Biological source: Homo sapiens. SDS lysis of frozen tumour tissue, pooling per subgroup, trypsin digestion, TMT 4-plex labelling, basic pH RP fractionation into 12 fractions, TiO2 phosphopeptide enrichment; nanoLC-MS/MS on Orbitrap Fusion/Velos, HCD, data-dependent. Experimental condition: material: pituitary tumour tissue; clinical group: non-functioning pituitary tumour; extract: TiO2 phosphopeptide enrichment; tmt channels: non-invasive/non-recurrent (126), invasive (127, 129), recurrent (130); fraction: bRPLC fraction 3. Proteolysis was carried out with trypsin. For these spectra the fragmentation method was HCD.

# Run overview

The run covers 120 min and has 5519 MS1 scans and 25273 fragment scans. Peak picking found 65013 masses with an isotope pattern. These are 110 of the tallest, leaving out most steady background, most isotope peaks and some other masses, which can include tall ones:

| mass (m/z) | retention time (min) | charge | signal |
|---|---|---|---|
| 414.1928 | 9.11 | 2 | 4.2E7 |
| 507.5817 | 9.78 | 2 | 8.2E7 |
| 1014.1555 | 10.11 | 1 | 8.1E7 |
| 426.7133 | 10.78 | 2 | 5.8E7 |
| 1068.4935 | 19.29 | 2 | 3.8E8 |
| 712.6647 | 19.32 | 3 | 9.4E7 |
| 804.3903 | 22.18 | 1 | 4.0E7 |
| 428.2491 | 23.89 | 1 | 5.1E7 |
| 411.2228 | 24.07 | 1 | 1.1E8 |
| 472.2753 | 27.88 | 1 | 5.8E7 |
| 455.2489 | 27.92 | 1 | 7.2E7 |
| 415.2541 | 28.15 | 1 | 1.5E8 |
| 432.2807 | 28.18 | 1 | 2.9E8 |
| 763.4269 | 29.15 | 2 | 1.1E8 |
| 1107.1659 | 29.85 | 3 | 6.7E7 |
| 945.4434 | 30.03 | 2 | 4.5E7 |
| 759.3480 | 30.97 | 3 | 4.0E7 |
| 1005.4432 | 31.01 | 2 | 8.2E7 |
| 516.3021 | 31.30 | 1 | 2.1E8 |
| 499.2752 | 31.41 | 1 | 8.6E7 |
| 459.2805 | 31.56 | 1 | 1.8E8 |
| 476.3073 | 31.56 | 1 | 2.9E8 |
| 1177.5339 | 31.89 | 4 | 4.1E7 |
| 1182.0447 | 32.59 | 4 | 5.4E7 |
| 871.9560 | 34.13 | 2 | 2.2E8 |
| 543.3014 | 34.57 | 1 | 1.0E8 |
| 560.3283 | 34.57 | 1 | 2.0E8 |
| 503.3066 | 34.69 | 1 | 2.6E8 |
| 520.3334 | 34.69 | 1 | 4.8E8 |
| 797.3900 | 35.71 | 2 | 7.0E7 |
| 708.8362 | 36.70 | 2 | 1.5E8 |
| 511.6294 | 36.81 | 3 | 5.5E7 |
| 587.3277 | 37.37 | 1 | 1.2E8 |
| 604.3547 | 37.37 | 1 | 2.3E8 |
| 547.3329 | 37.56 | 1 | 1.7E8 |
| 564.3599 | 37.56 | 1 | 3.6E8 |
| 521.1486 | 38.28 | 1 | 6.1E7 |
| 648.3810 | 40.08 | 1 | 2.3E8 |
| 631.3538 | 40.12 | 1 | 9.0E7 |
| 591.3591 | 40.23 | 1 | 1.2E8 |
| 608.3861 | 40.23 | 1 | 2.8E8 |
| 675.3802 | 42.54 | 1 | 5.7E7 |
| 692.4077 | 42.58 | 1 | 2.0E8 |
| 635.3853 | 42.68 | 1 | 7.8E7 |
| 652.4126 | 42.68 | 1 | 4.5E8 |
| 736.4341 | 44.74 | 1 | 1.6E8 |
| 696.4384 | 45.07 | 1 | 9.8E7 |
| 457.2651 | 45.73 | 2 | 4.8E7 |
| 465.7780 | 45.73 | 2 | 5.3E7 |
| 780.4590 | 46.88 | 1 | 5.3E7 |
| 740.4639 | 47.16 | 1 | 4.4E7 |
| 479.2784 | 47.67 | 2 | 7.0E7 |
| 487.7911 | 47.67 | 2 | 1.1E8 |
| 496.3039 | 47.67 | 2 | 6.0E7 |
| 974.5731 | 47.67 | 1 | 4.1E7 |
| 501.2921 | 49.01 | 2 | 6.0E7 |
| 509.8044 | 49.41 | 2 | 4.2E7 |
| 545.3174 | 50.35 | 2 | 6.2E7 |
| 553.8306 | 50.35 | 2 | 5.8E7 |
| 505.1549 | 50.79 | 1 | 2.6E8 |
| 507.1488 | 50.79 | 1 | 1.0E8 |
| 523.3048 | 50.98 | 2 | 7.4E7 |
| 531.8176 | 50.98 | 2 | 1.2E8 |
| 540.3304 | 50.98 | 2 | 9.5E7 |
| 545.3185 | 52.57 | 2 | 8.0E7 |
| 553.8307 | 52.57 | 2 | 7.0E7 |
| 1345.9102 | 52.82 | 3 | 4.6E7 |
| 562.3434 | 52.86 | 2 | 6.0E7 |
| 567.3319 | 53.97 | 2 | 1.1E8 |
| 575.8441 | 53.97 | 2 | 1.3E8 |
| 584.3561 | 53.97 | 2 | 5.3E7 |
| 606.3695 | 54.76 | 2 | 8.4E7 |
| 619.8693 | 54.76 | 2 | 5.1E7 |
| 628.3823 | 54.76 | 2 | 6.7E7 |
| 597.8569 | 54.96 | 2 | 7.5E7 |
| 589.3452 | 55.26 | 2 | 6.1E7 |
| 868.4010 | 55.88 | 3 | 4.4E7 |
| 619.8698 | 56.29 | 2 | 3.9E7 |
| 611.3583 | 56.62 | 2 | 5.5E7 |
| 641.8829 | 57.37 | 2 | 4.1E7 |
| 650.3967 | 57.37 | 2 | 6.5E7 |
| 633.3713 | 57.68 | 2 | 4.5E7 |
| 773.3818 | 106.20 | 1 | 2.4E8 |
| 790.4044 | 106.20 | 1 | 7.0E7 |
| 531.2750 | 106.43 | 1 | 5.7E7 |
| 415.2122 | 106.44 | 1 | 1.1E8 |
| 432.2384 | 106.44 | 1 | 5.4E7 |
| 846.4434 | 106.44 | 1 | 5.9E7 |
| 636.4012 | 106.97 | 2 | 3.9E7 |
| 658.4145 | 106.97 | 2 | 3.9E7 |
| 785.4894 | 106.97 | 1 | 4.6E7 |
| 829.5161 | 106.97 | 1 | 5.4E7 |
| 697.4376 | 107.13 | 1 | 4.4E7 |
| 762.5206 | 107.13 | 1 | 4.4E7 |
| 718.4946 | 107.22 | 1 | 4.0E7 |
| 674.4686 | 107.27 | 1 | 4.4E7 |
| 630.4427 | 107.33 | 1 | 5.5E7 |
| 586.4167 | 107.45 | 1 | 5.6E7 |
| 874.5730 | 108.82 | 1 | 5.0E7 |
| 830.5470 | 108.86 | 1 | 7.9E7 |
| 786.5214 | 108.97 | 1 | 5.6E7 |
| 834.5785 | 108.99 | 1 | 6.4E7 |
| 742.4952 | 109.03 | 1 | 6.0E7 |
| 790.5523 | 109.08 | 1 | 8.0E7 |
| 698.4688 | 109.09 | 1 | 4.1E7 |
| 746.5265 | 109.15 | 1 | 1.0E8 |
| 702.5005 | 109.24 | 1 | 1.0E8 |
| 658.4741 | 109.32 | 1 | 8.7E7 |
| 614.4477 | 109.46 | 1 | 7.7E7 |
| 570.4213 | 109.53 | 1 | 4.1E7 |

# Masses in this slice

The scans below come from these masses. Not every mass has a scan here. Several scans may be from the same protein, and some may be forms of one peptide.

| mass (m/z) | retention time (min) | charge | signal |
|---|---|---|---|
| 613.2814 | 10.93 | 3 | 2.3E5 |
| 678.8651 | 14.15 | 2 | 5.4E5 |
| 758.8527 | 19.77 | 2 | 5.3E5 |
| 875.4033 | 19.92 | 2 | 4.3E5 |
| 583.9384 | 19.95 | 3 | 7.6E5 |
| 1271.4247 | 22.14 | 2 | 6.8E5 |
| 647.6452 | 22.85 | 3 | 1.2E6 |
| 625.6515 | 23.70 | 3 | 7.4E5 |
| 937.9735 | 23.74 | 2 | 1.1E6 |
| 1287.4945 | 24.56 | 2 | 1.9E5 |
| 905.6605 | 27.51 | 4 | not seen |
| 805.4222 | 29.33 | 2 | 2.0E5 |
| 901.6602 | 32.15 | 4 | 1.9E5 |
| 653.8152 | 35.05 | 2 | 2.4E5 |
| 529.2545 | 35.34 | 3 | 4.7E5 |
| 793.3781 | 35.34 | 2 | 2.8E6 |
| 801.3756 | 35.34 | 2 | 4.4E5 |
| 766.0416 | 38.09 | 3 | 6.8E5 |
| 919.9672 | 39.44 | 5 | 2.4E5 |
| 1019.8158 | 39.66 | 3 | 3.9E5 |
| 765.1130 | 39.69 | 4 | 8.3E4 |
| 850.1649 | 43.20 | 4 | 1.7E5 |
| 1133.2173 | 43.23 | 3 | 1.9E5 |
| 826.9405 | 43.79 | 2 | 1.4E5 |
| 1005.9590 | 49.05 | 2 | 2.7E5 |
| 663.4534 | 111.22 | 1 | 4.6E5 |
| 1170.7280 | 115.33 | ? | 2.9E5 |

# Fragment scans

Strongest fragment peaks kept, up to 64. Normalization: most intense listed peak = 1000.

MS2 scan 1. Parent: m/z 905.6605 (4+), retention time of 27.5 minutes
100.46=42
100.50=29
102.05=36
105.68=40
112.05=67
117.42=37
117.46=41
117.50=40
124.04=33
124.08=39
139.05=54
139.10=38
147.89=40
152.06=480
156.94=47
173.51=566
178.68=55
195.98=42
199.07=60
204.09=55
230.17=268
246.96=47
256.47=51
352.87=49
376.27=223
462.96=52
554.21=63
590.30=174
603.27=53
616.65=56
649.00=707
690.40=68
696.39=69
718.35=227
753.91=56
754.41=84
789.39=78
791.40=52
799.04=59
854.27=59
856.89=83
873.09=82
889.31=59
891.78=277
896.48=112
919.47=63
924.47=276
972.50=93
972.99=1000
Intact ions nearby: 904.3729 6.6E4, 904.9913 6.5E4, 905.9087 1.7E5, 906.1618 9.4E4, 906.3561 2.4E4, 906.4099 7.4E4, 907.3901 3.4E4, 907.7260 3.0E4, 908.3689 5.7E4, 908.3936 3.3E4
Peptide call: [TMT6plex]-GSSEQAES[Phospho]DNM[Oxidation]DVPPEDDSK[TMT6plex]EGAGEQK[TMT6plex]
Est. probability: 0.90
From: Interleukin enhancer-binding factor 3 (ILF3, Q12906)
What each peak is: y1 +K[TMT6plex] at 376.27; y4 +GEQ at 690.40; y9++ at 696.39; y10++ +D at 753.91; y13++ +PED at 924.47; y13+++ at 616.65; y14++ +P at 972.99; y14+++ at 649.00; b4 at 590.30; b5 +Q at 718.35; b6 +A at 789.39; internal-PPEDD at 554.21; immonium E at 102.05; tag ion at 230.17

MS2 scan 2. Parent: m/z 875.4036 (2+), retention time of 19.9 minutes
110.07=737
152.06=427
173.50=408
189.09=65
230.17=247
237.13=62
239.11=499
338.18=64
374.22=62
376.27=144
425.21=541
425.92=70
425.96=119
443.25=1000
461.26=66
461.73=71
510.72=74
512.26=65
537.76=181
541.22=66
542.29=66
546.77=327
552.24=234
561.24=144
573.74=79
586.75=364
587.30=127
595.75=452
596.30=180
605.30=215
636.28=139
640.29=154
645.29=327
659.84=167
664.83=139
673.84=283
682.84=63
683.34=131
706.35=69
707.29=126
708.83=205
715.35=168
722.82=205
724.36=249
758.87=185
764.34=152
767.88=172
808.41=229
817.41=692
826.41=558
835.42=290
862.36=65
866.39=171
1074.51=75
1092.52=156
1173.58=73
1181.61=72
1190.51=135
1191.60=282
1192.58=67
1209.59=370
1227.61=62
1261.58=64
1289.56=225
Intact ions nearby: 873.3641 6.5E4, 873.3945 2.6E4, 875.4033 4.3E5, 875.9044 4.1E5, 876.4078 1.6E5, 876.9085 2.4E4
Peptide call: [TMT6plex]-GSS[Phospho]PSHSATSVHTSV
Est. probability: 0.95
From: Phosphatidylinositol-3-phosphate phosphatase MTMR1 (MTMR1, Q13613)
What each peak is: y5 at 542.29; y12 at 1209.59; b2 +[TMT6plex]-GS at 374.22; b3 +S[Phospho] at 541.22; b6 +PSH at 862.36; b8++ +SA at 510.72; b9++ +T at 561.24; b12++ +SVH at 722.82; y4-H2O at 425.21; b3-H3PO4 at 443.25; b5-H2O at 707.29; b8-H3PO4++ at 461.73; b9-H3PO4++ at 512.26; b9-H2O++ at 552.24; b10-H2O at 1190.51; b10-H2O++ at 595.75; b11-H2O++ at 645.29; b12-H3PO4++ at 673.84; b13-H3PO4++ at 724.36; b13-H2O++ at 764.34; b14-H3PO4++ at 767.88; precursor-H3PO4++ at 826.41; precursor-H2O++ at 866.39; internal-TS at 189.09; internal-VH at 237.13; internal-HT at 239.11; internal-VHT at 338.18; immonium H at 110.07; tag ion at 230.17

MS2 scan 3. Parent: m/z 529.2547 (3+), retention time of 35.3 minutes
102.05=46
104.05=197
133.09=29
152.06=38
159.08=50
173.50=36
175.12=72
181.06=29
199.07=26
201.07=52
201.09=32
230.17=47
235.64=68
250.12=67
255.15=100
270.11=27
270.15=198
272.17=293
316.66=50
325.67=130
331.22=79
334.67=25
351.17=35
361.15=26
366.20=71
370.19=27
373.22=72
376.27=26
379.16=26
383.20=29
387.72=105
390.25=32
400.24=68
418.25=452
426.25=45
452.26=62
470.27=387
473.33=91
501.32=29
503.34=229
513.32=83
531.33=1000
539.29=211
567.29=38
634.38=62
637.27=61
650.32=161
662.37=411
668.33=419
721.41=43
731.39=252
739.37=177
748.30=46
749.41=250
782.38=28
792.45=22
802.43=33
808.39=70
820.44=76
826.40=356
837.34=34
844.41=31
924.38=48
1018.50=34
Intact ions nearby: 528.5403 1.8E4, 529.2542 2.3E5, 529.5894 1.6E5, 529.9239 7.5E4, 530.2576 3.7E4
Peptide call: [TMT6plex]-TSLMSAES[Phospho]PTPR
Est. probability: 0.99
From: Presenilin-2 (PSEN2, P49810)
What each peak is: y1 +R at 175.12; y2 +P at 272.17; y3 +T at 373.22; y4 +P at 470.27; y4++ at 235.64; y5 +S[Phospho] at 637.27; y7 +AE at 837.34; y8 +S at 924.38; b1 +[TMT6plex]-T at 331.22; b2 +S at 418.25; b3 +L at 531.33; b4 +M at 662.37; b5 +S at 749.41; b6 +A at 820.44; y2-NH3 at 255.15; y4-H2O at 452.26; y5-H3PO4 at 539.29; y5-H3PO4++ at 270.15; y6-H3PO4 at 668.33; y6-H2O at 748.30; y6-H3PO4++ at 334.67; y7-H3PO4 at 739.37; y7-H3PO4++ at 370.19; y8-H3PO4 at 826.40; b2-H2O at 400.24; b3-H2O at 513.32; b5-H2O at 731.39; b6-H2O at 802.43; b8-H3PO4 at 1018.50; a2 at 390.25; a3 at 503.34; a4 at 634.38; a5 at 721.41; a6 at 792.45; internal-SA at 159.08; internal-AE at 201.09; immonium E at 102.05; immonium M at 104.05; tag ion at 230.17

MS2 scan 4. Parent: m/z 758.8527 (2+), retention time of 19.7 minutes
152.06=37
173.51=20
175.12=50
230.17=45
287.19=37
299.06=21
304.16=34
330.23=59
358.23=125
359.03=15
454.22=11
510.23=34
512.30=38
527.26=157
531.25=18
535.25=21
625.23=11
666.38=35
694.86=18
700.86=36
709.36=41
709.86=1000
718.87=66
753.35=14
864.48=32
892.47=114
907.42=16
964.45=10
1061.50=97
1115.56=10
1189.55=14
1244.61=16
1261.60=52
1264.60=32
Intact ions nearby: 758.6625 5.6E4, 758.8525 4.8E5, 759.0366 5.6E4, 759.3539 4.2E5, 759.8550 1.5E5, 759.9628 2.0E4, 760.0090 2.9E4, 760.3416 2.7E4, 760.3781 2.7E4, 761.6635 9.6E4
Peptide call: [TMT6plex]-GAPGPGPEPGS[Phospho]ER
Est. probability: 0.99
From: Serine/arginine repetitive matrix protein 3 (SRRM3, A6NNA2)
What each peak is: y1 +R at 175.12; y2 +E at 304.16; y5 +PGS[Phospho] at 625.23; b1 +[TMT6plex]-G at 287.19; b2 +A at 358.23; b4 +PG at 512.30; b6 +PG at 666.38; b8 +PE at 892.47; y5-H3PO4 at 527.26; y7-H3PO4 at 753.35; y9-H3PO4 at 907.42; y9-H3PO4++ at 454.22; y10-H3PO4 at 964.45; y11-H3PO4 at 1061.50; y11-H3PO4++ at 531.25; b11-H3PO4 at 1115.56; b12-H3PO4 at 1244.61; a2 at 330.23; a8 at 864.48; precursor-H3PO4++ at 709.86; internal-PGPGPE at 535.25; tag ion at 230.17

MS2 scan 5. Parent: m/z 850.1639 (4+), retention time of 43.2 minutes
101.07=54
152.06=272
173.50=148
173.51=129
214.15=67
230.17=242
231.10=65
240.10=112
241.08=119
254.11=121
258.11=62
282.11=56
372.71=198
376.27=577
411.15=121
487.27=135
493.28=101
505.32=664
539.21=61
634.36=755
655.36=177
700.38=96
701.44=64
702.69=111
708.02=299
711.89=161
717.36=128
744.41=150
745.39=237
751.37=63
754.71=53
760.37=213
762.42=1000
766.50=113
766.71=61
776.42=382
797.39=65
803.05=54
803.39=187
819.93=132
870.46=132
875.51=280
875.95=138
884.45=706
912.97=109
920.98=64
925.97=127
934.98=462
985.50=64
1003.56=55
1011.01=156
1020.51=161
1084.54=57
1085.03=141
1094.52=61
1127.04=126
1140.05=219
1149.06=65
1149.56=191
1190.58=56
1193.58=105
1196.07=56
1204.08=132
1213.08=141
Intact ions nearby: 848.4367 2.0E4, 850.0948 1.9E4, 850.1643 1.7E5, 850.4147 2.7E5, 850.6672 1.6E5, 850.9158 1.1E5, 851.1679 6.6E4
Peptide call: [TMT6plex]-QEVNPVRQEIESETTS[Phospho]EEQIQEEK[TMT6plex]
Est. probability: 0.85
Close rivals: [TMT6plex]-QEVNPVRQEIESET[Phospho]TSEEQIQEEK[TMT6plex] [0.10]
From: Versican core protein (VCAN, P13611)
What each peak is for the first candidate: y1 +K[TMT6plex] at 376.27; y2 +E at 505.32; y3 +E at 634.36; y4 +Q at 762.42; y5 +I at 875.51; y6 +Q at 1003.56; b2 +[TMT6plex]-QE at 487.27; b4 +VN at 700.38; b9++ at 655.36; b10++ +I at 711.89; b11++ +E at 776.42; b12++ +S at 819.93; b13++ +E at 884.45; b14++ +T at 934.98; b15++ +T at 985.50; y4-H2O at 744.41; y4-NH3 at 745.39; y4-H2O++ at 372.71; y6-H2O++ at 493.28; b14-H2O++ at 925.97; b17-H3PO4++ at 1084.54; b18-H3PO4++ at 1149.06; b19-H3PO4++ at 1213.08; internal-ET at 231.10; internal-QE-H2O at 240.10; internal-QE at 258.11; immonium Q at 101.07; tag ion at 230.17; b17-H3PO4++ isotope at 1085.03

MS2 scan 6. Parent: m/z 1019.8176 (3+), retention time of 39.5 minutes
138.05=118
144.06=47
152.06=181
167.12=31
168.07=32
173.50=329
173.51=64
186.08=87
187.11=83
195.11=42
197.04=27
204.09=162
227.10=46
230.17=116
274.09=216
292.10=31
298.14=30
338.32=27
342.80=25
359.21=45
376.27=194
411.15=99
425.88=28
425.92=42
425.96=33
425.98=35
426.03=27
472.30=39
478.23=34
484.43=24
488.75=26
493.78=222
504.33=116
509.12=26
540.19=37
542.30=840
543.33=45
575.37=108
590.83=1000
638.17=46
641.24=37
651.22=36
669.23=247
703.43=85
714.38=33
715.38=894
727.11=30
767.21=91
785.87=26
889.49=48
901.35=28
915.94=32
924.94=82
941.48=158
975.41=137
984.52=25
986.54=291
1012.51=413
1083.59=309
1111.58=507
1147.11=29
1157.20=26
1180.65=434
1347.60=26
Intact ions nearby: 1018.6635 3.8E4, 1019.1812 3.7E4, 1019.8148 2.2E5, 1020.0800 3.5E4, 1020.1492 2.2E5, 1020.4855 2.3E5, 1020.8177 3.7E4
Peptide call: [TMT6plex]-ELAGDPEAVPES[Phospho]DEEPPPGEQAQK[TMT6plex]
Est. probability: 0.99
From: Histone acetyltransferase KAT6B (KAT6B, Q8WYB5)
What each peak is: y1 +K[TMT6plex] at 376.27; y2 +Q at 504.33; y3 +A at 575.37; y4 +Q at 703.43; y6 +GE at 889.49; y7 +P at 986.54; y7++ at 493.78; y8 +P at 1083.59; y8++ at 542.30; y9 +P at 1180.65; y9++ at 590.83; b1 +[TMT6plex]-E at 359.21; b2 +L at 472.30; b3 +A at 543.33; b5 +GD at 715.38; b7 +PE at 941.48; b8 +A at 1012.51; b9 +V at 1111.58; y15-H3PO4++ at 924.94; a8 at 984.52; internal-PP-CO at 167.12; internal-PP at 195.11; internal-PE at 227.10; internal-PEA at 298.14; internal-PPPGE at 478.23; internal-PES[Phospho]D at 509.12; internal-PES[Phospho]DE at 638.17; internal-PES[Phospho]DEE at 767.21; tag ion at 230.17

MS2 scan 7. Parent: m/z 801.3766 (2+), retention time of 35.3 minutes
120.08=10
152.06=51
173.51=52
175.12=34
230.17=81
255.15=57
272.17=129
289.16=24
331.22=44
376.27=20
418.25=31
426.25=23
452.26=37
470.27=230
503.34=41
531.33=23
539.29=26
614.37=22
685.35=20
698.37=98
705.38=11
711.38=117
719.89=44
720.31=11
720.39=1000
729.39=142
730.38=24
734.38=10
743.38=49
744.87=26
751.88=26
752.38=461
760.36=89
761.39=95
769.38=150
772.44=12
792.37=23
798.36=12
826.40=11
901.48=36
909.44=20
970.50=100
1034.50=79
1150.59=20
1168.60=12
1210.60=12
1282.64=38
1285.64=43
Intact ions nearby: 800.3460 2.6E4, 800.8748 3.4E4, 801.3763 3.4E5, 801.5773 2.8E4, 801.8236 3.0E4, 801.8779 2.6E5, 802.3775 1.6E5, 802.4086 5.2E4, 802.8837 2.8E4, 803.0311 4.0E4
Compared with scan 3, this peptide measures about 16.00 Da heavier. Shared peaks include that scan's b1, b2, b3, y1, y2 and y4.
Peptide call: [TMT6plex]-TSLM[Oxidation]SAES[Phospho]PTPR
Est. probability: 0.95
From: Presenilin-2 (PSEN2, P49810)
What each peak is: y1 +R at 175.12; y2 +P at 272.17; y4 +PT at 470.27; b1 +[TMT6plex]-T at 331.22; b2 +S at 418.25; b3 +L at 531.33; y2-NH3 at 255.15; y4-H2O at 452.26; y5-H3PO4 at 539.29; y8-H3PO4 at 826.40; b4-CH4SO at 614.37; b6-CH4SO at 772.44; b7-CH4SO at 901.48; b8-H3PO4 at 1034.50; a3 at 503.34; precursor-H3PO4++ at 752.38; precursor-CH4SO++ at 769.38; precursor-H2O++ at 792.37; tag ion at 230.17

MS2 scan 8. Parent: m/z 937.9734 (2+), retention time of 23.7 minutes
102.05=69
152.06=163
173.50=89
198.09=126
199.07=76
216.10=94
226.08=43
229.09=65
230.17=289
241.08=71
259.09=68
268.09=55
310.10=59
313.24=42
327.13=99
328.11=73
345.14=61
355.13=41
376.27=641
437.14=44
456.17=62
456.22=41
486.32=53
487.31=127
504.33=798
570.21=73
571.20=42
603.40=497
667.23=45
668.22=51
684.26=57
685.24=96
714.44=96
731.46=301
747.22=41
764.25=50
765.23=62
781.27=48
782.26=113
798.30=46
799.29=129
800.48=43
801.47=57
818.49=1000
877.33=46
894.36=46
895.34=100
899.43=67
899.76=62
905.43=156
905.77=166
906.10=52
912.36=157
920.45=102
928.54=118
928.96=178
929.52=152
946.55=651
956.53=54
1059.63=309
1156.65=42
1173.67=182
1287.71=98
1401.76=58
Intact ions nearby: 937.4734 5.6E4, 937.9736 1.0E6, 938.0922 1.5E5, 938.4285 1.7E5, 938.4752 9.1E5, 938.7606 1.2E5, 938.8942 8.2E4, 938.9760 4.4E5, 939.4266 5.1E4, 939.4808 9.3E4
Peptide call: QSEENNNLQSQVQK[TMT6plex]
Est. probability: 0.99
From: Isoform 2 of Retrotransposon-derived protein PEG10 (PEG10, Q86TG7-2) (or a close relative)
What each peak is: y1 +K[TMT6plex] at 376.27; y2 +Q at 504.33; y3 +V at 603.40; y4 +Q at 731.46; y5 +S at 818.49; y6 +Q at 946.55; y7 +L at 1059.63; y8 +N at 1173.67; y9 +N at 1287.71; y10 +N at 1401.76; b2 +QS at 216.10; b3 +E at 345.14; y2-H2O at 486.32; y2-NH3 at 487.31; y4-NH3 at 714.44; y5-H2O at 800.48; y5-NH3 at 801.47; y6-H2O at 928.54; y6-NH3 at 929.52; y8-NH3 at 1156.65; b2-H2O at 198.09; b2-NH3 at 199.07; b3-H2O at 327.13; b3-NH3 at 328.11; b4-H2O at 456.17; b5-H2O at 570.21; b5-NH3 at 571.20; b6-H2O at 684.26; b6-NH3 at 685.24; b7-H2O at 798.30; b7-NH3 at 799.29; b8-NH3 at 912.36; precursor-H2O++ at 928.96; internal-NN at 229.09; internal-EE-H2O at 241.08; internal-EE at 259.09; internal-NNNL at 456.22; immonium E at 102.05; tag ion at 230.17

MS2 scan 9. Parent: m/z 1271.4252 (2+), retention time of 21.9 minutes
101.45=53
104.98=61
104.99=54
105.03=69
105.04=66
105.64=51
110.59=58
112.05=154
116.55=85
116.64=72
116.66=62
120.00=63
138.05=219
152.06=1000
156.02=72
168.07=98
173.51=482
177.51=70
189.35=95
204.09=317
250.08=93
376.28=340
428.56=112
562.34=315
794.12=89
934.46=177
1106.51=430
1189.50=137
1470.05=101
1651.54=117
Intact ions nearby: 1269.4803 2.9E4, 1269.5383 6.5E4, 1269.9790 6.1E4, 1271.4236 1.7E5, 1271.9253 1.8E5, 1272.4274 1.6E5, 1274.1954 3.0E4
Peptide call: unassigned

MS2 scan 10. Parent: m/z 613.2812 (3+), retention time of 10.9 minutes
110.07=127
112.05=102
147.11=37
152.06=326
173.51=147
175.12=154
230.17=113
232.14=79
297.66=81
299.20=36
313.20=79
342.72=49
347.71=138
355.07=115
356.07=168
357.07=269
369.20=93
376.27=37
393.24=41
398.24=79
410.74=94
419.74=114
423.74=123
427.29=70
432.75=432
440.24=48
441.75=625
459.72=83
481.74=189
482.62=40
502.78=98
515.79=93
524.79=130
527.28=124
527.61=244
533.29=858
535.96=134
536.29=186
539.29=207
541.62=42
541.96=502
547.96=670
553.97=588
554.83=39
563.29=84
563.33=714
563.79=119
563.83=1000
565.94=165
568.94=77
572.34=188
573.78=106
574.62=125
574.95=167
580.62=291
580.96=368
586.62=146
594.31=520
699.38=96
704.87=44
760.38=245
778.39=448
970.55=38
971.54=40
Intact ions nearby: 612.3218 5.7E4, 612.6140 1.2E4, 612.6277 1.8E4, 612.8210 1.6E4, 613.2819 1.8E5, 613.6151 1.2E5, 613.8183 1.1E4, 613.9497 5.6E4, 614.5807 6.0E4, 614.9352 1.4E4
Peptide call: [TMT6plex]-ARPAS[Phospho]TS[Phospho]PSPGAHGR
Est. probability: 0.90
From: Serine/arginine repetitive matrix protein 3 (SRRM3, A6NNA2)
What each peak is: y1 +R at 175.12; y2 +G at 232.14; y3 +H at 369.20; y4 +A at 440.24; y6 +PG at 594.31; y6++ at 297.66; y8 +PS at 778.39; b4++ at 313.20; y8-H2O at 760.38; b5-H3PO4++ at 347.71; b6-H3PO4++ at 398.24; b7-H3PO4++ at 481.74; precursor-H3PO4+++ at 580.62; immonium H at 110.07; tag ion at 230.17; precursor-H3PO4+++ isotope at 580.96

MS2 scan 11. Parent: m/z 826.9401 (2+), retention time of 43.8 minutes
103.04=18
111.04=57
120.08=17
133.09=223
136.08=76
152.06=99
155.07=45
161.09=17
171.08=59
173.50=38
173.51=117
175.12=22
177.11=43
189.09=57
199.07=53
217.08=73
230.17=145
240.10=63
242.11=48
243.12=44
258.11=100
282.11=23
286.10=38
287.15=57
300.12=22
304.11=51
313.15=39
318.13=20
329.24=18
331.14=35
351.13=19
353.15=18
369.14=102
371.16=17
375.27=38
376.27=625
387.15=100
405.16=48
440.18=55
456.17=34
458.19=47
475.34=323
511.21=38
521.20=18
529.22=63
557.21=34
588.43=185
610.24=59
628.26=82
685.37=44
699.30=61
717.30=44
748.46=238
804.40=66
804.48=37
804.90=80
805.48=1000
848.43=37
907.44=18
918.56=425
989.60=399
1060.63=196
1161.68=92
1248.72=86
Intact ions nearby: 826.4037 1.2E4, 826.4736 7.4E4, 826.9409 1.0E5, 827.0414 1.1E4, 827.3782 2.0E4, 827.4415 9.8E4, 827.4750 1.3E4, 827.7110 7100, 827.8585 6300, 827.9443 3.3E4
Peptide call: STSESTAALGC[Carbamidomethyl]LVK[TMT6plex]
Est. probability: 0.99
From: Immunoglobulin heavy constant gamma 2 (IGHG2, P01859) (or a close relative)
What each peak is: y1 +K[TMT6plex] at 376.27; y2 +V at 475.34; y3 +L at 588.43; y4 +C[Carbamidomethyl] at 748.46; y5 +G at 805.48; y6 +L at 918.56; y7 +A at 989.60; y8 +A at 1060.63; y9 +T at 1161.68; y10 +S at 1248.72; b2 +ST at 189.09; b4 +SE at 405.16; b2-H2O at 171.08; b3-H2O at 258.11; b4-H2O at 387.15; b8-H2O at 717.30; a2 at 161.09; internal-SE-H2O at 199.07; internal-SE at 217.08; internal-SES-H2O at 286.10; internal-TSE-H2O at 300.12; internal-SES at 304.11; internal-TSE at 318.13; internal-LGC[Carbamidomethyl] at 331.14; tag ion at 230.17

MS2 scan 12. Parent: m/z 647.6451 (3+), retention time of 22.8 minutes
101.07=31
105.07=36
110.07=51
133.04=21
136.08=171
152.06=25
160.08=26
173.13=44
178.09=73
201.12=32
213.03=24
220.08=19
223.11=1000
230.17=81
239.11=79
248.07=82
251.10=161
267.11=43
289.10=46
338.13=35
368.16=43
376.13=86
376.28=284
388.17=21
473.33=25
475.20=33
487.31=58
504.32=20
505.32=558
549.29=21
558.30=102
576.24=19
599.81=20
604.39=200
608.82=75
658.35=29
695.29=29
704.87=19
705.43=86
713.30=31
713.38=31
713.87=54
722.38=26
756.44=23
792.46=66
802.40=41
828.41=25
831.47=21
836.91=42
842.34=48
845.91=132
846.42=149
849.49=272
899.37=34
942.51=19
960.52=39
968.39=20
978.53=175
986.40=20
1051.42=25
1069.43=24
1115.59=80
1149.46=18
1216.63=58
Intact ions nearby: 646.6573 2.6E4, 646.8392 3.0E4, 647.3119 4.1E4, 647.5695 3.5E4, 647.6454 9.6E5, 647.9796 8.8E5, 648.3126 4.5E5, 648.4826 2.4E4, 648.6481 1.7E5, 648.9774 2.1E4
Peptide call: SYSC[Carbamidomethyl]QVTHEGSTVEK[TMT6plex]
Est. probability: 0.99
From: Immunoglobulin lambda constant 2 (IGLC2, P0DOY2) (or a close relative)
What each peak is: y1 +K[TMT6plex] at 376.28; y2 +E at 505.32; y3 +V at 604.39; y4 +T at 705.43; y5 +S at 792.46; y6 +G at 849.49; y7 +E at 978.53; y8 +H at 1115.59; y8++ at 558.30; y9 +T at 1216.63; y9++ at 608.82; y10++ +V at 658.35; y11++ +Q at 722.38; y12++ +C[Carbamidomethyl] at 802.40; y13++ +S at 845.91; b2 +SY at 251.10; b3 +S at 338.13; b10 at 1149.46; y2-H2O at 487.31; y6-H2O at 831.47; y7-H2O at 960.52; y8-H2O++ at 549.29; y9-H2O++ at 599.81; y11-H2O++ at 713.38; y11-NH3++ at 713.87; y13-H2O++ at 836.91; a2 at 223.11; internal-VT-CO at 173.13; internal-VT at 201.12; internal-SC[Carbamidomethyl]-CO at 220.08; internal-TH at 239.11; internal-SC[Carbamidomethyl] at 248.07; internal-HE at 267.11; internal-C[Carbamidomethyl]Q at 289.10; internal-THE at 368.16; internal-SC[Carbamidomethyl]Q at 376.13; internal-C[Carbamidomethyl]QV at 388.17; internal-SC[Carbamidomethyl]QV at 475.20; immonium Q at 101.07; immonium H at 110.07; immonium C(cam) at 133.04; immonium Y at 136.08; tag ion at 230.17; y13++ isotope at 846.42

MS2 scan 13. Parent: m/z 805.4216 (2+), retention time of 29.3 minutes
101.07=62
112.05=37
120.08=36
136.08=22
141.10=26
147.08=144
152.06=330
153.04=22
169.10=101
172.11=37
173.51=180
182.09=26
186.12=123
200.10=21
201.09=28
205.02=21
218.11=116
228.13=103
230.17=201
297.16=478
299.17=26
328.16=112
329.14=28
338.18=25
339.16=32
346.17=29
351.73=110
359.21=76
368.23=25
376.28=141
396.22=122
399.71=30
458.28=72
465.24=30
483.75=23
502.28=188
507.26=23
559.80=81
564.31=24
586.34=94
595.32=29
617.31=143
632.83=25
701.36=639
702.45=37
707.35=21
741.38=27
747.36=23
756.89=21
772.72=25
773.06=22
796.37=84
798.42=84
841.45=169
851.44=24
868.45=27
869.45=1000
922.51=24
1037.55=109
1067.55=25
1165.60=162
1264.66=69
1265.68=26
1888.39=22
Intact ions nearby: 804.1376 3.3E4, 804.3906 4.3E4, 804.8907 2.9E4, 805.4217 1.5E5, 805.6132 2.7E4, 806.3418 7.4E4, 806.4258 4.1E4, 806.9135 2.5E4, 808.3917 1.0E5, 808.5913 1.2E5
Peptide call: [TMT6plex]-EVQDPAPAQVQAQ
Est. probability: 0.99
From: Isoform 4 of Large ribosomal subunit protein mL43 (MRPL43, Q8N983-4)
What each peak is: y1 +Q at 147.08; y2 +A at 218.11; y3 +Q at 346.17; y7 at 741.38; b1 +[TMT6plex]-E at 359.21; b2 +V at 458.28; b3 +Q at 586.34; b4 +D at 701.36; b5 +P at 798.42; b6 +A at 869.45; b8 +PA at 1037.55; b9 +Q at 1165.60; b10 +V at 1264.66; y2-H2O at 200.10; y2-NH3 at 201.09; y3-H2O at 328.16; y3-NH3 at 329.14; b6-H2O at 851.44; a6 at 841.45; internal-PA-CO at 141.10; internal-PA at 169.10; internal-VQ at 228.13; internal-PAQ at 297.16; internal-AQV at 299.17; internal-PAQV at 396.22; internal-PAPAQ at 465.24; internal-PAPAQV at 564.31; internal-PAQVQA at 595.32; immonium Q at 101.07; tag ion at 230.17

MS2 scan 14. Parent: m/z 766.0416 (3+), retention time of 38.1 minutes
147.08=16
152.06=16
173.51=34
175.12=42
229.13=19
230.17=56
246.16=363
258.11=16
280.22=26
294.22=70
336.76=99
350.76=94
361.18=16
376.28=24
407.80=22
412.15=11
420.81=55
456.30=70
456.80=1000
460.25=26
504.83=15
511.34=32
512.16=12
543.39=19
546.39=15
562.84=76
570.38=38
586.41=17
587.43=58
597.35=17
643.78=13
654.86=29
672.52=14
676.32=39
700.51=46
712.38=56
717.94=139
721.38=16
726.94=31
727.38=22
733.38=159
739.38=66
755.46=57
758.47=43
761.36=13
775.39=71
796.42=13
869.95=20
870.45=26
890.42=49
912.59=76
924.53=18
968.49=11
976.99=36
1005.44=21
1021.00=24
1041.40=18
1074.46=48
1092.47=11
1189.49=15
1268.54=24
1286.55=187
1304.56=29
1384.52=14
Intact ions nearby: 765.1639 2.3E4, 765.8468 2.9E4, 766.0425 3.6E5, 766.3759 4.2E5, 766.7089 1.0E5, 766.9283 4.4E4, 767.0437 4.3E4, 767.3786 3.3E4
Peptide call: [TMT6plex]-K[TMT6plex]IPDPDS[Phospho]DDVSEVDAR
Est. probability: 0.99
From: SWI/SNF-related matrix-associated actin-dependent regulator of chromatin subfamily A member 4 (SMARCA4, P51532)
What each peak is: y1 +R at 175.12; y2 +A at 246.16; y3 +D at 361.18; y4 +V at 460.25; y6 +SE at 676.32; y7 +V at 775.39; y8 +D at 890.42; y9 +D at 1005.44; y12 +PDS[Phospho] at 1384.52; b1 +[TMT6plex]-K[TMT6plex] at 587.43; b1++ at 294.22; b2 +I at 700.51; b2++ at 350.76; b4 +PD at 912.59; b4++ at 456.80; b6++ +PD at 562.84; b9++ +S[Phospho]DD at 761.36; y2-NH3 at 229.13; y10-H3PO4 at 1074.46; y11-H3PO4 at 1189.49; y12-H3PO4 at 1286.55; y12-H3PO4++ at 643.78; b7-H3PO4++ at 597.35; b8-H3PO4++ at 654.86; b9-H3PO4++ at 712.38; b12-H3PO4++ at 869.95; b14-H3PO4++ at 976.99; a2 at 672.52; precursor-H3PO4+++ at 733.38; tag ion at 230.17; b12-H3PO4++ isotope at 870.45

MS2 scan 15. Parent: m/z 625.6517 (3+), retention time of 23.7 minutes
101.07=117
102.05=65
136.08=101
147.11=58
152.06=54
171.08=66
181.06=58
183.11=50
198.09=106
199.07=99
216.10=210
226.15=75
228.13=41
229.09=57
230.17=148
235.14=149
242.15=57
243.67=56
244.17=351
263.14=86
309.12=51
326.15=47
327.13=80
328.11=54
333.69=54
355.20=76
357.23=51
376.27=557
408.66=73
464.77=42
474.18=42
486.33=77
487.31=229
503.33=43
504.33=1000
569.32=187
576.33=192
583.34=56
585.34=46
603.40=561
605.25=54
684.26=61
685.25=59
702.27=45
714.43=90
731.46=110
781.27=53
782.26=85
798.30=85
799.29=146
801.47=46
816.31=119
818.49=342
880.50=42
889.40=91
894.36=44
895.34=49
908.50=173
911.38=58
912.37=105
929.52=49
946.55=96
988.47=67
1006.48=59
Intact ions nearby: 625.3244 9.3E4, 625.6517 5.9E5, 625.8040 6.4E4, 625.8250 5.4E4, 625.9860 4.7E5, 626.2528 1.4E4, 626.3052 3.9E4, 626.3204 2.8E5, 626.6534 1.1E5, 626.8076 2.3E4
Same neutral mass as scan 8, in a different charge state and at about the same time. Recurring here: that scan's b2, y1, y2, y3, y4, y5 and y6.
Peptide call: QSEENNNLQSQVQK[TMT6plex]
Est. probability: 0.99
From: Isoform 2 of Retrotransposon-derived protein PEG10 (PEG10, Q86TG7-2) (or a close relative)
What each peak is: y1 +K[TMT6plex] at 376.27; y2 +Q at 504.33; y3 +V at 603.40; y4 +Q at 731.46; y5 +S at 818.49; y6 +Q at 946.55; b2 +QS at 216.10; b4 +EE at 474.18; b6 +NN at 702.27; b7 +N at 816.31; y2-H2O at 486.33; y2-NH3 at 487.31; y4-NH3 at 714.43; y5-NH3 at 801.47; y6-NH3 at 929.52; y6-H2O++ at 464.77; b2-H2O at 198.09; b2-NH3 at 199.07; b3-H2O at 327.13; b3-NH3 at 328.11; b6-H2O at 684.26; b6-NH3 at 685.25; b7-H2O at 798.30; b7-NH3 at 799.29; b8-H2O at 911.38; b8-NH3 at 912.37; a1 at 101.07; internal-NL at 228.13; internal-NN at 229.09; internal-LQ at 242.15; immonium E at 102.05; tag ion at 230.17

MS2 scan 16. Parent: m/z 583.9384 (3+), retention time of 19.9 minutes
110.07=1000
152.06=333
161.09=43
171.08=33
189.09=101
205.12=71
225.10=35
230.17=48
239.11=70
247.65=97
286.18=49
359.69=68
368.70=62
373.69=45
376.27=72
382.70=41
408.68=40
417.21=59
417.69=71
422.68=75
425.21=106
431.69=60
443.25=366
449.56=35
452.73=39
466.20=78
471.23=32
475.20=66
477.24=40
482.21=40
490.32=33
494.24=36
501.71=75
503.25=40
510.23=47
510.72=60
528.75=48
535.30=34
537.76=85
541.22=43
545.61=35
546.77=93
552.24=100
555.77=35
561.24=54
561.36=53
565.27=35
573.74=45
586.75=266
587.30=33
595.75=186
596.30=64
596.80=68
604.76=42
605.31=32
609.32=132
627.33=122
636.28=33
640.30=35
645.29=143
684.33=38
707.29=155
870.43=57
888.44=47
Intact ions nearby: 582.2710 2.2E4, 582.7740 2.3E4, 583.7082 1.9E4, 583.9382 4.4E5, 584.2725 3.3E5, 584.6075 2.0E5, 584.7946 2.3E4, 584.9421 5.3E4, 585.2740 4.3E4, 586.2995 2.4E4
Same neutral mass as scan 2, at another charge and at about the same time. The peaks in common include scan 2's b3, b8++ and b9++.
Peptide call: [TMT6plex]-GSS[Phospho]PSHSATSVHTSV
Est. probability: 0.80
Close rivals: [TMT6plex]-GS[Phospho]SPSHSATSVHTSV [0.20]
From: Phosphatidylinositol-3-phosphate phosphatase MTMR1 (MTMR1, Q13613)
What each peak is for the first candidate: y2 +SV at 205.12; y9 at 888.44; b3 +[TMT6plex]-GSS[Phospho] at 541.22; b6++ +PSH at 431.69; b7++ +S at 475.20; b8++ +A at 510.72; b9++ +T at 561.24; b10++ +S at 604.76; y4-H2O at 425.21; y9-H2O at 870.43; b3-H3PO4 at 443.25; b5-H3PO4 at 627.33; b5-H2O at 707.29; b6-H3PO4++ at 382.70; b6-H2O++ at 422.68; b7-H2O++ at 466.20; b8-H2O++ at 501.71; b9-H2O++ at 552.24; b10-H3PO4++ at 555.77; b10-H2O++ at 595.75; b11-H2O++ at 645.29; internal-TS-CO at 161.09; internal-TS-H2O at 171.08; internal-TS at 189.09; internal-SH at 225.10; internal-HT at 239.11; immonium H at 110.07; tag ion at 230.17

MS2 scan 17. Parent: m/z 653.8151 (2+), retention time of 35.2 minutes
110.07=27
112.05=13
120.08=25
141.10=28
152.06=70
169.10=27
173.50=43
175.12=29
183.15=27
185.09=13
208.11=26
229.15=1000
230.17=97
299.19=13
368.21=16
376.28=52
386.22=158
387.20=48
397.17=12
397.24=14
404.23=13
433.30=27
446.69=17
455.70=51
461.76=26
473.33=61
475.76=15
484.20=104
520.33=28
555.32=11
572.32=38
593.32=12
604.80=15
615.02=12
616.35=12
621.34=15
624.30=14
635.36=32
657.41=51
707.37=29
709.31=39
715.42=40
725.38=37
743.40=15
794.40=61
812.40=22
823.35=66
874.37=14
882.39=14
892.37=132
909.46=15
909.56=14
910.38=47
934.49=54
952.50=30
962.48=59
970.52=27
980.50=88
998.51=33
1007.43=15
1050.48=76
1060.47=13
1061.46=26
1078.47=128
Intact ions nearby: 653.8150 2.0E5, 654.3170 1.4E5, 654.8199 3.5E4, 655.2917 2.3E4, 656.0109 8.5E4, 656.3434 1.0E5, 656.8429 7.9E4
Peptide call: [TMT6plex]-S[Phospho]SPAGNSPAPL
Est. probability: 0.85
Close rivals: [TMT6plex]-SS[Phospho]PAGNSPAPL [0.15]
From: Isoform 2 of Retrotransposon-derived protein PEG10 (PEG10, Q86TG7-2) (or a close relative)
What each peak is for the first candidate: y2 +PL at 229.15; y4 +PA at 397.24; b1 +[TMT6plex]-S[Phospho] at 397.17; b2 +S at 484.20; b5 +PAG at 709.31; b6 +N at 823.35; b7 +S at 910.38; b8 +P at 1007.43; b9 +A at 1078.47; b2-H3PO4 at 386.22; b6-H3PO4 at 725.38; b7-H3PO4 at 812.40; b7-H2O at 892.37; b8-H3PO4 at 909.46; b9-H3PO4 at 980.50; b9-H2O at 1060.47; a7 at 882.39; a9 at 1050.48; internal-PA-CO at 141.10; internal-PA at 169.10; internal-SP at 185.09; tag ion at 230.17

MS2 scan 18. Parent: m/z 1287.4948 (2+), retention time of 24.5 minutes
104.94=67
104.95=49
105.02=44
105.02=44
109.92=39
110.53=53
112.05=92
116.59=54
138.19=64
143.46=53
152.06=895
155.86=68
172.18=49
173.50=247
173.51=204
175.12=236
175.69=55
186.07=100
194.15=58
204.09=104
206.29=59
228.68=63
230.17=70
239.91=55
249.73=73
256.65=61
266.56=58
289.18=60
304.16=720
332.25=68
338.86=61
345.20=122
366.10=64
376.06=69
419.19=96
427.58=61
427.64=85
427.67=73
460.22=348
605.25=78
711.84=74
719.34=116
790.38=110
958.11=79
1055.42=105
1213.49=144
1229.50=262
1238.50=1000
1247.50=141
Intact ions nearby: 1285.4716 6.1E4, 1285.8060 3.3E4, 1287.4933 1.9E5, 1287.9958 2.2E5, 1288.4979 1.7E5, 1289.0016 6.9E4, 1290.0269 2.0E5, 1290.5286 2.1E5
Peptide call: [TMT6plex]-DDTSAAS[Phospho]SDSDSASYAEADDER
Est. probability: 0.40
Close rivals: [TMT6plex]-DDTSAASS[Phospho]DSDSASYAEADDER [0.30]; [TMT6plex]-DDTSAASSDS[Phospho]DSASYAEADDER [0.20]
From: NAC-alpha domain-containing protein 1 (NACAD, O15069)
What each peak is for the first candidate: y1 +R at 175.12; y2 +E at 304.16; y3 +D at 419.19; y5 +AD at 605.25; y9 at 1055.42; y11 +SA at 1213.49; b1 +[TMT6plex]-D at 345.20; b2 +D at 460.22; b5 +TSA at 719.34; b6 +A at 790.38; precursor-H3PO4++ at 1238.50; tag ion at 230.17

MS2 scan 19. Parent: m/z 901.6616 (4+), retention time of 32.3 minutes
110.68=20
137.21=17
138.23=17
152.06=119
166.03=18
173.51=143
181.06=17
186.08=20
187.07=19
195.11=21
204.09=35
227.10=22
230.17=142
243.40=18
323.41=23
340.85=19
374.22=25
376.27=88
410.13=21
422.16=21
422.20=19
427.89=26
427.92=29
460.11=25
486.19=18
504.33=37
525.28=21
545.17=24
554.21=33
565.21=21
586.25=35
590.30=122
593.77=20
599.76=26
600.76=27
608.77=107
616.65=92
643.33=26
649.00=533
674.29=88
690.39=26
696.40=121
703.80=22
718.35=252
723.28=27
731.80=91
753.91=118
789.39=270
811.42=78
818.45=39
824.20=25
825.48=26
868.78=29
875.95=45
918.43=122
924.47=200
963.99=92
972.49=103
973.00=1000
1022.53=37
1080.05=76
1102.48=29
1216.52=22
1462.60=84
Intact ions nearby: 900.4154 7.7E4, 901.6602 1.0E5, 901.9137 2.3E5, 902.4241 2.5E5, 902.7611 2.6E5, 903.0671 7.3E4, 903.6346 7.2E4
Against scan 1, this peptide measures about 16.00 Da lighter. Recurring here: scan 1's y1, y4, y9++, y10++, y13++, y13+++, y14++ and y14+++.
Peptide call: [TMT6plex]-GSSEQAES[Phospho]DNMDVPPEDDSK[TMT6plex]EGAGEQK[TMT6plex]
Est. probability: 0.99
From: Interleukin enhancer-binding factor 3 (ILF3, Q12906)
What each peak is: y1 +K[TMT6plex] at 376.27; y2 +Q at 504.33; y4 +GE at 690.39; y6 +GA at 818.45; y9++ +SK[TMT6plex]E at 696.40; y10++ +D at 753.91; y11++ +D at 811.42; y12++ +E at 875.95; y13++ +P at 924.47; y13+++ at 616.65; y14++ +P at 973.00; y14+++ at 649.00; y15++ +V at 1022.53; y16++ +D at 1080.05; b2 +[TMT6plex]-GS at 374.22; b4 +SE at 590.30; b5 +Q at 718.35; b6 +A at 789.39; b7 +E at 918.43; y14-H2O++ at 963.99; b9-H3PO4 at 1102.48; b10-H3PO4 at 1216.52; b12-H3PO4 at 1462.60; internal-EG at 187.07; internal-PP at 195.11; internal-PE at 227.10; internal-PPEDD at 554.21; tag ion at 230.17

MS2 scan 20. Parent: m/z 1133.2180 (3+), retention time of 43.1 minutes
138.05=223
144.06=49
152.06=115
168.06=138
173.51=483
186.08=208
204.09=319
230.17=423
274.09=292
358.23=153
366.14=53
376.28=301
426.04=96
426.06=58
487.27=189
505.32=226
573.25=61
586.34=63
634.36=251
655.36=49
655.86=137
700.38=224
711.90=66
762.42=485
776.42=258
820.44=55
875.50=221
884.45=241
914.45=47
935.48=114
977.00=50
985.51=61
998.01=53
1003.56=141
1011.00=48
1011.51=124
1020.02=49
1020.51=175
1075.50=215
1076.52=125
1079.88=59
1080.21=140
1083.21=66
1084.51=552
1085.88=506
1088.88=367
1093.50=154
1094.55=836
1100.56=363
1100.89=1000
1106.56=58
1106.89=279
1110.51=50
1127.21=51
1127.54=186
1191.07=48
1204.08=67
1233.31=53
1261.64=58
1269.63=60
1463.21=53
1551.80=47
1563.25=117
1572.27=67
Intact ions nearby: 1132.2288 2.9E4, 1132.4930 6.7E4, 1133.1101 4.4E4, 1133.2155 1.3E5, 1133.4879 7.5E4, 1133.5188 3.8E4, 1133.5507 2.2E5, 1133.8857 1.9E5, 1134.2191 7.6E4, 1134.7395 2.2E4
The same neutral mass as scan 5, in a different charge state and at about the same time. Shared peaks include that scan's b13++, b15++, y1, y2, y3, y4, y5 and y6.
Peptide call: [TMT6plex]-QEVNPVRQEIESETTS[Phospho]EEQIQEEK[TMT6plex]
Est. probability: 0.85
From: Versican core protein (VCAN, P13611)
What each peak is: y1 +K[TMT6plex] at 376.28; y2 +E at 505.32; y3 +E at 634.36; y4 +Q at 762.42; y5 +I at 875.50; y6 +Q at 1003.56; y8 +EE at 1261.64; b1 +[TMT6plex]-Q at 358.23; b2 +E at 487.27; b3 +V at 586.34; b4 +N at 700.38; b9++ at 655.36; b10++ +I at 711.90; b11++ +E at 776.42; b13++ +SE at 884.45; b15++ +TT at 985.51; b15-NH3++ at 977.00; b16-H3PO4++ at 1020.02; b20-H3PO4++ at 1269.63; precursor-H3PO4+++ at 1100.56; precursor-H2O+++ at 1127.21; precursor-NH3+++ at 1127.54; tag ion at 230.17; precursor-H3PO4+++ isotope at 1100.89

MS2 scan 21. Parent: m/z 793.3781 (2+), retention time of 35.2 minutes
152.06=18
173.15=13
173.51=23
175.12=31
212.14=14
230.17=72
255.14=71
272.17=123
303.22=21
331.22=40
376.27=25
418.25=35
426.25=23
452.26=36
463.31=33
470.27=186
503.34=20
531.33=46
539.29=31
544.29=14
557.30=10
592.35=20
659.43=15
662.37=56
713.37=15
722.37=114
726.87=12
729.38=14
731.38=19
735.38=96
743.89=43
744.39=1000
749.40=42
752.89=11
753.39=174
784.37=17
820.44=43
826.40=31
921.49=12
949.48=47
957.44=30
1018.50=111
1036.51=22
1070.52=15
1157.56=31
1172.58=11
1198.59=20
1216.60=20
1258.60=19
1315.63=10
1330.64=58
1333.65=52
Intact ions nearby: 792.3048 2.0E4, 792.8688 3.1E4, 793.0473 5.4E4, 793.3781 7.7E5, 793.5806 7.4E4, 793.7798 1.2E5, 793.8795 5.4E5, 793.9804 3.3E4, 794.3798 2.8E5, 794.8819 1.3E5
The same neutral mass as scan 3, in a different charge state and at about the same time. The peaks in common include scan 3's b2, b3, b4, b5, b6, y1, y2 and y4.
Peptide call: [TMT6plex]-TSLMSAES[Phospho]PTPR
Est. probability: 0.90
Close rivals: [TMT6plex]-TSLMSAESPT[Phospho]PR [0.05]
From: Presenilin-2 (PSEN2, P49810)
What each peak is for the first candidate: y1 +R at 175.12; y2 +P at 272.17; y4 +PT at 470.27; b1 +[TMT6plex]-T at 331.22; b2 +S at 418.25; b3 +L at 531.33; b4 +M at 662.37; b5 +S at 749.40; b6 +A at 820.44; b7 +E at 949.48; y2-NH3 at 255.14; y4-H2O at 452.26; y5-H3PO4 at 539.29; y8-H3PO4 at 826.40; y9-H3PO4 at 957.44; y10-H3PO4 at 1070.52; y11-H3PO4 at 1157.56; b8-H3PO4 at 1018.50; b10-H3PO4 at 1216.60; a1 at 303.22; a3 at 503.34; a7 at 921.49; precursor-H3PO4++ at 744.39; precursor-H2O++ at 784.37; tag ion at 230.17

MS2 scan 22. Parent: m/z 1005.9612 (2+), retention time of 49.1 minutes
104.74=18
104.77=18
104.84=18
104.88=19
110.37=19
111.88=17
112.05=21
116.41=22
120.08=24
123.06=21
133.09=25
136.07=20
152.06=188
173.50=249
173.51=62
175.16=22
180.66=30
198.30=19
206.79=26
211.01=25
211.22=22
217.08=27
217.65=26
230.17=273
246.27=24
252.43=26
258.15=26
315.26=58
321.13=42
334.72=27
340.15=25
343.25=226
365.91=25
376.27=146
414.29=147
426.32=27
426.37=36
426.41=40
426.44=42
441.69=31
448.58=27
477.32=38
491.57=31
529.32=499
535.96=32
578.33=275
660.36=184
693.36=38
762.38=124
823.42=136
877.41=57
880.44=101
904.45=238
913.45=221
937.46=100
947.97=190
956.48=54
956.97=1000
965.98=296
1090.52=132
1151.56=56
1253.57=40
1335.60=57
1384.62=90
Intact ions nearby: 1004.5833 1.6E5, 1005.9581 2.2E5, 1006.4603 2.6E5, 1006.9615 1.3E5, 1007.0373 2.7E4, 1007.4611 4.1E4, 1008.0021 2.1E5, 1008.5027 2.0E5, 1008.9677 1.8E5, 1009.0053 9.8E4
Peptide call: [TMT6plex]-LADMYGGVDS[Phospho]DK[TMT6plex]DS
Est. probability: 0.99
From: Cadherin-6 (CDH6, P55285)
What each peak is: y3 +K[TMT6plex]DS at 578.33; y4 +D at 693.36; b1 +[TMT6plex]-L at 343.25; b2 +A at 414.29; b3 +D at 529.32; b4 +M at 660.36; b5 +Y at 823.42; b6 +G at 880.44; b7 +G at 937.46; b9 +VD at 1151.56; y5-H3PO4 at 762.38; y6-H3PO4 at 877.41; y9-H3PO4 at 1090.52; y10-H3PO4 at 1253.57; y11-H3PO4 at 1384.62; b11-H3PO4 at 1335.60; b13-H3PO4++ at 904.45; a1 at 315.26; precursor-H3PO4++ at 956.97; immonium Y at 136.07; tag ion at 230.17

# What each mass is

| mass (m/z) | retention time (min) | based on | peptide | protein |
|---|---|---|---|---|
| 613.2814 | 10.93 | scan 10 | [TMT6plex]-ARPAS[Phospho]TS[Phospho]PSPGAHGR | SRRM3 |
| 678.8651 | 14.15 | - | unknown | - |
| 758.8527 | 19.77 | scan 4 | [TMT6plex]-GAPGPGPEPGS[Phospho]ER | SRRM3 |
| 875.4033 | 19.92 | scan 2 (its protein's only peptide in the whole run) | [TMT6plex]-GSS[Phospho]PSHSATSVHTSV | MTMR1 (rests on one peptide) |
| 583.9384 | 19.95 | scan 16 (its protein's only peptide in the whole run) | [TMT6plex]-GSS[Phospho]PSHSATSVHTSV (site uncertain) | MTMR1 (rests on one peptide) |
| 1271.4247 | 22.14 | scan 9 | unknown | - |
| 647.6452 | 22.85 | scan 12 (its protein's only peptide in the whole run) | SYSC[Carbamidomethyl]QVTHEGSTVEK[TMT6plex] | IGLC2 (or a close relative) (rests on one peptide) |
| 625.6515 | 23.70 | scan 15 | QSEENNNLQSQVQK[TMT6plex] | PEG10 (or a close relative) |
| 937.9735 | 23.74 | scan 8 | QSEENNNLQSQVQK[TMT6plex] | PEG10 (or a close relative) |
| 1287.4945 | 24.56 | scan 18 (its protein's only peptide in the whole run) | [TMT6plex]-DDTSAAS[Phospho]SDSDSASYAEADDER (site uncertain) | NACAD (rests on one peptide) |
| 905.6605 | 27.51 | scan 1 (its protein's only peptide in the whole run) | [TMT6plex]-GSSEQAES[Phospho]DNM[Oxidation]DVPPEDDSK[TMT6plex]EGAGEQK[TMT6plex] | ILF3 (rests on one peptide) |
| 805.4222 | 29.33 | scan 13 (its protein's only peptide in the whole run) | [TMT6plex]-EVQDPAPAQVQAQ | MRPL43 (rests on one peptide) |
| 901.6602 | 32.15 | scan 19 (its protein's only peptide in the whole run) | [TMT6plex]-GSSEQAES[Phospho]DNMDVPPEDDSK[TMT6plex]EGAGEQK[TMT6plex] | ILF3 (rests on one peptide) |
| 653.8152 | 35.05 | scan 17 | [TMT6plex]-S[Phospho]SPAGNSPAPL (site uncertain) | PEG10 (or a close relative) |
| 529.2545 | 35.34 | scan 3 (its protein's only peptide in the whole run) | [TMT6plex]-TSLMSAES[Phospho]PTPR | PSEN2 (rests on one peptide) |
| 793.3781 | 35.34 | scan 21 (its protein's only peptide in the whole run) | [TMT6plex]-TSLMSAES[Phospho]PTPR (site uncertain) | PSEN2 (rests on one peptide) |
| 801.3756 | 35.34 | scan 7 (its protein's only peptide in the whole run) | [TMT6plex]-TSLM[Oxidation]SAES[Phospho]PTPR | PSEN2 (rests on one peptide) |
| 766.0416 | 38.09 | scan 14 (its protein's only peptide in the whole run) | [TMT6plex]-K[TMT6plex]IPDPDS[Phospho]DDVSEVDAR | SMARCA4 (rests on one peptide) |
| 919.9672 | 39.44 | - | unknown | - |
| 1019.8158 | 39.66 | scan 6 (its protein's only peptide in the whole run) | [TMT6plex]-ELAGDPEAVPES[Phospho]DEEPPPGEQAQK[TMT6plex] | KAT6B (rests on one peptide) |
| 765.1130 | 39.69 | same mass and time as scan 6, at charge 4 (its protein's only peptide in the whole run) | [TMT6plex]-ELAGDPEAVPES[Phospho]DEEPPPGEQAQK[TMT6plex] | KAT6B (rests on one peptide) |
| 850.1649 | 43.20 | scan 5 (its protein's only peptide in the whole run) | [TMT6plex]-QEVNPVRQEIESETTS[Phospho]EEQIQEEK[TMT6plex] (site uncertain) | VCAN (rests on one peptide) |
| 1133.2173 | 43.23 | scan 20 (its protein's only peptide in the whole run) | [TMT6plex]-QEVNPVRQEIESETTS[Phospho]EEQIQEEK[TMT6plex] | VCAN (rests on one peptide) |
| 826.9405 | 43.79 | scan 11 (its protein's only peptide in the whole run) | STSESTAALGC[Carbamidomethyl]LVK[TMT6plex] | IGHG2 (or a close relative) (rests on one peptide) |
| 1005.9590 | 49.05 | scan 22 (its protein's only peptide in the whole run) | [TMT6plex]-LADMYGGVDS[Phospho]DK[TMT6plex]DS | CDH6 (rests on one peptide) |
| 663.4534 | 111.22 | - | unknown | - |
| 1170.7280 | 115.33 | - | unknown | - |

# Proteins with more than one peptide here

- Scans 4 and 10: 2 peptides of Serine/arginine repetitive matrix protein 3 (SRRM3, A6NNA2). These scans cover residues 437-449 and 465-479 of its 597 residues.
- Scans 8, 15 and 17: 2 peptides of Isoform 2 of Retrotransposon-derived protein PEG10 (PEG10, Q86TG7-2). These scans cover residues 23-36 and 315-325 of its 325 residues. Each could also come from a close relative.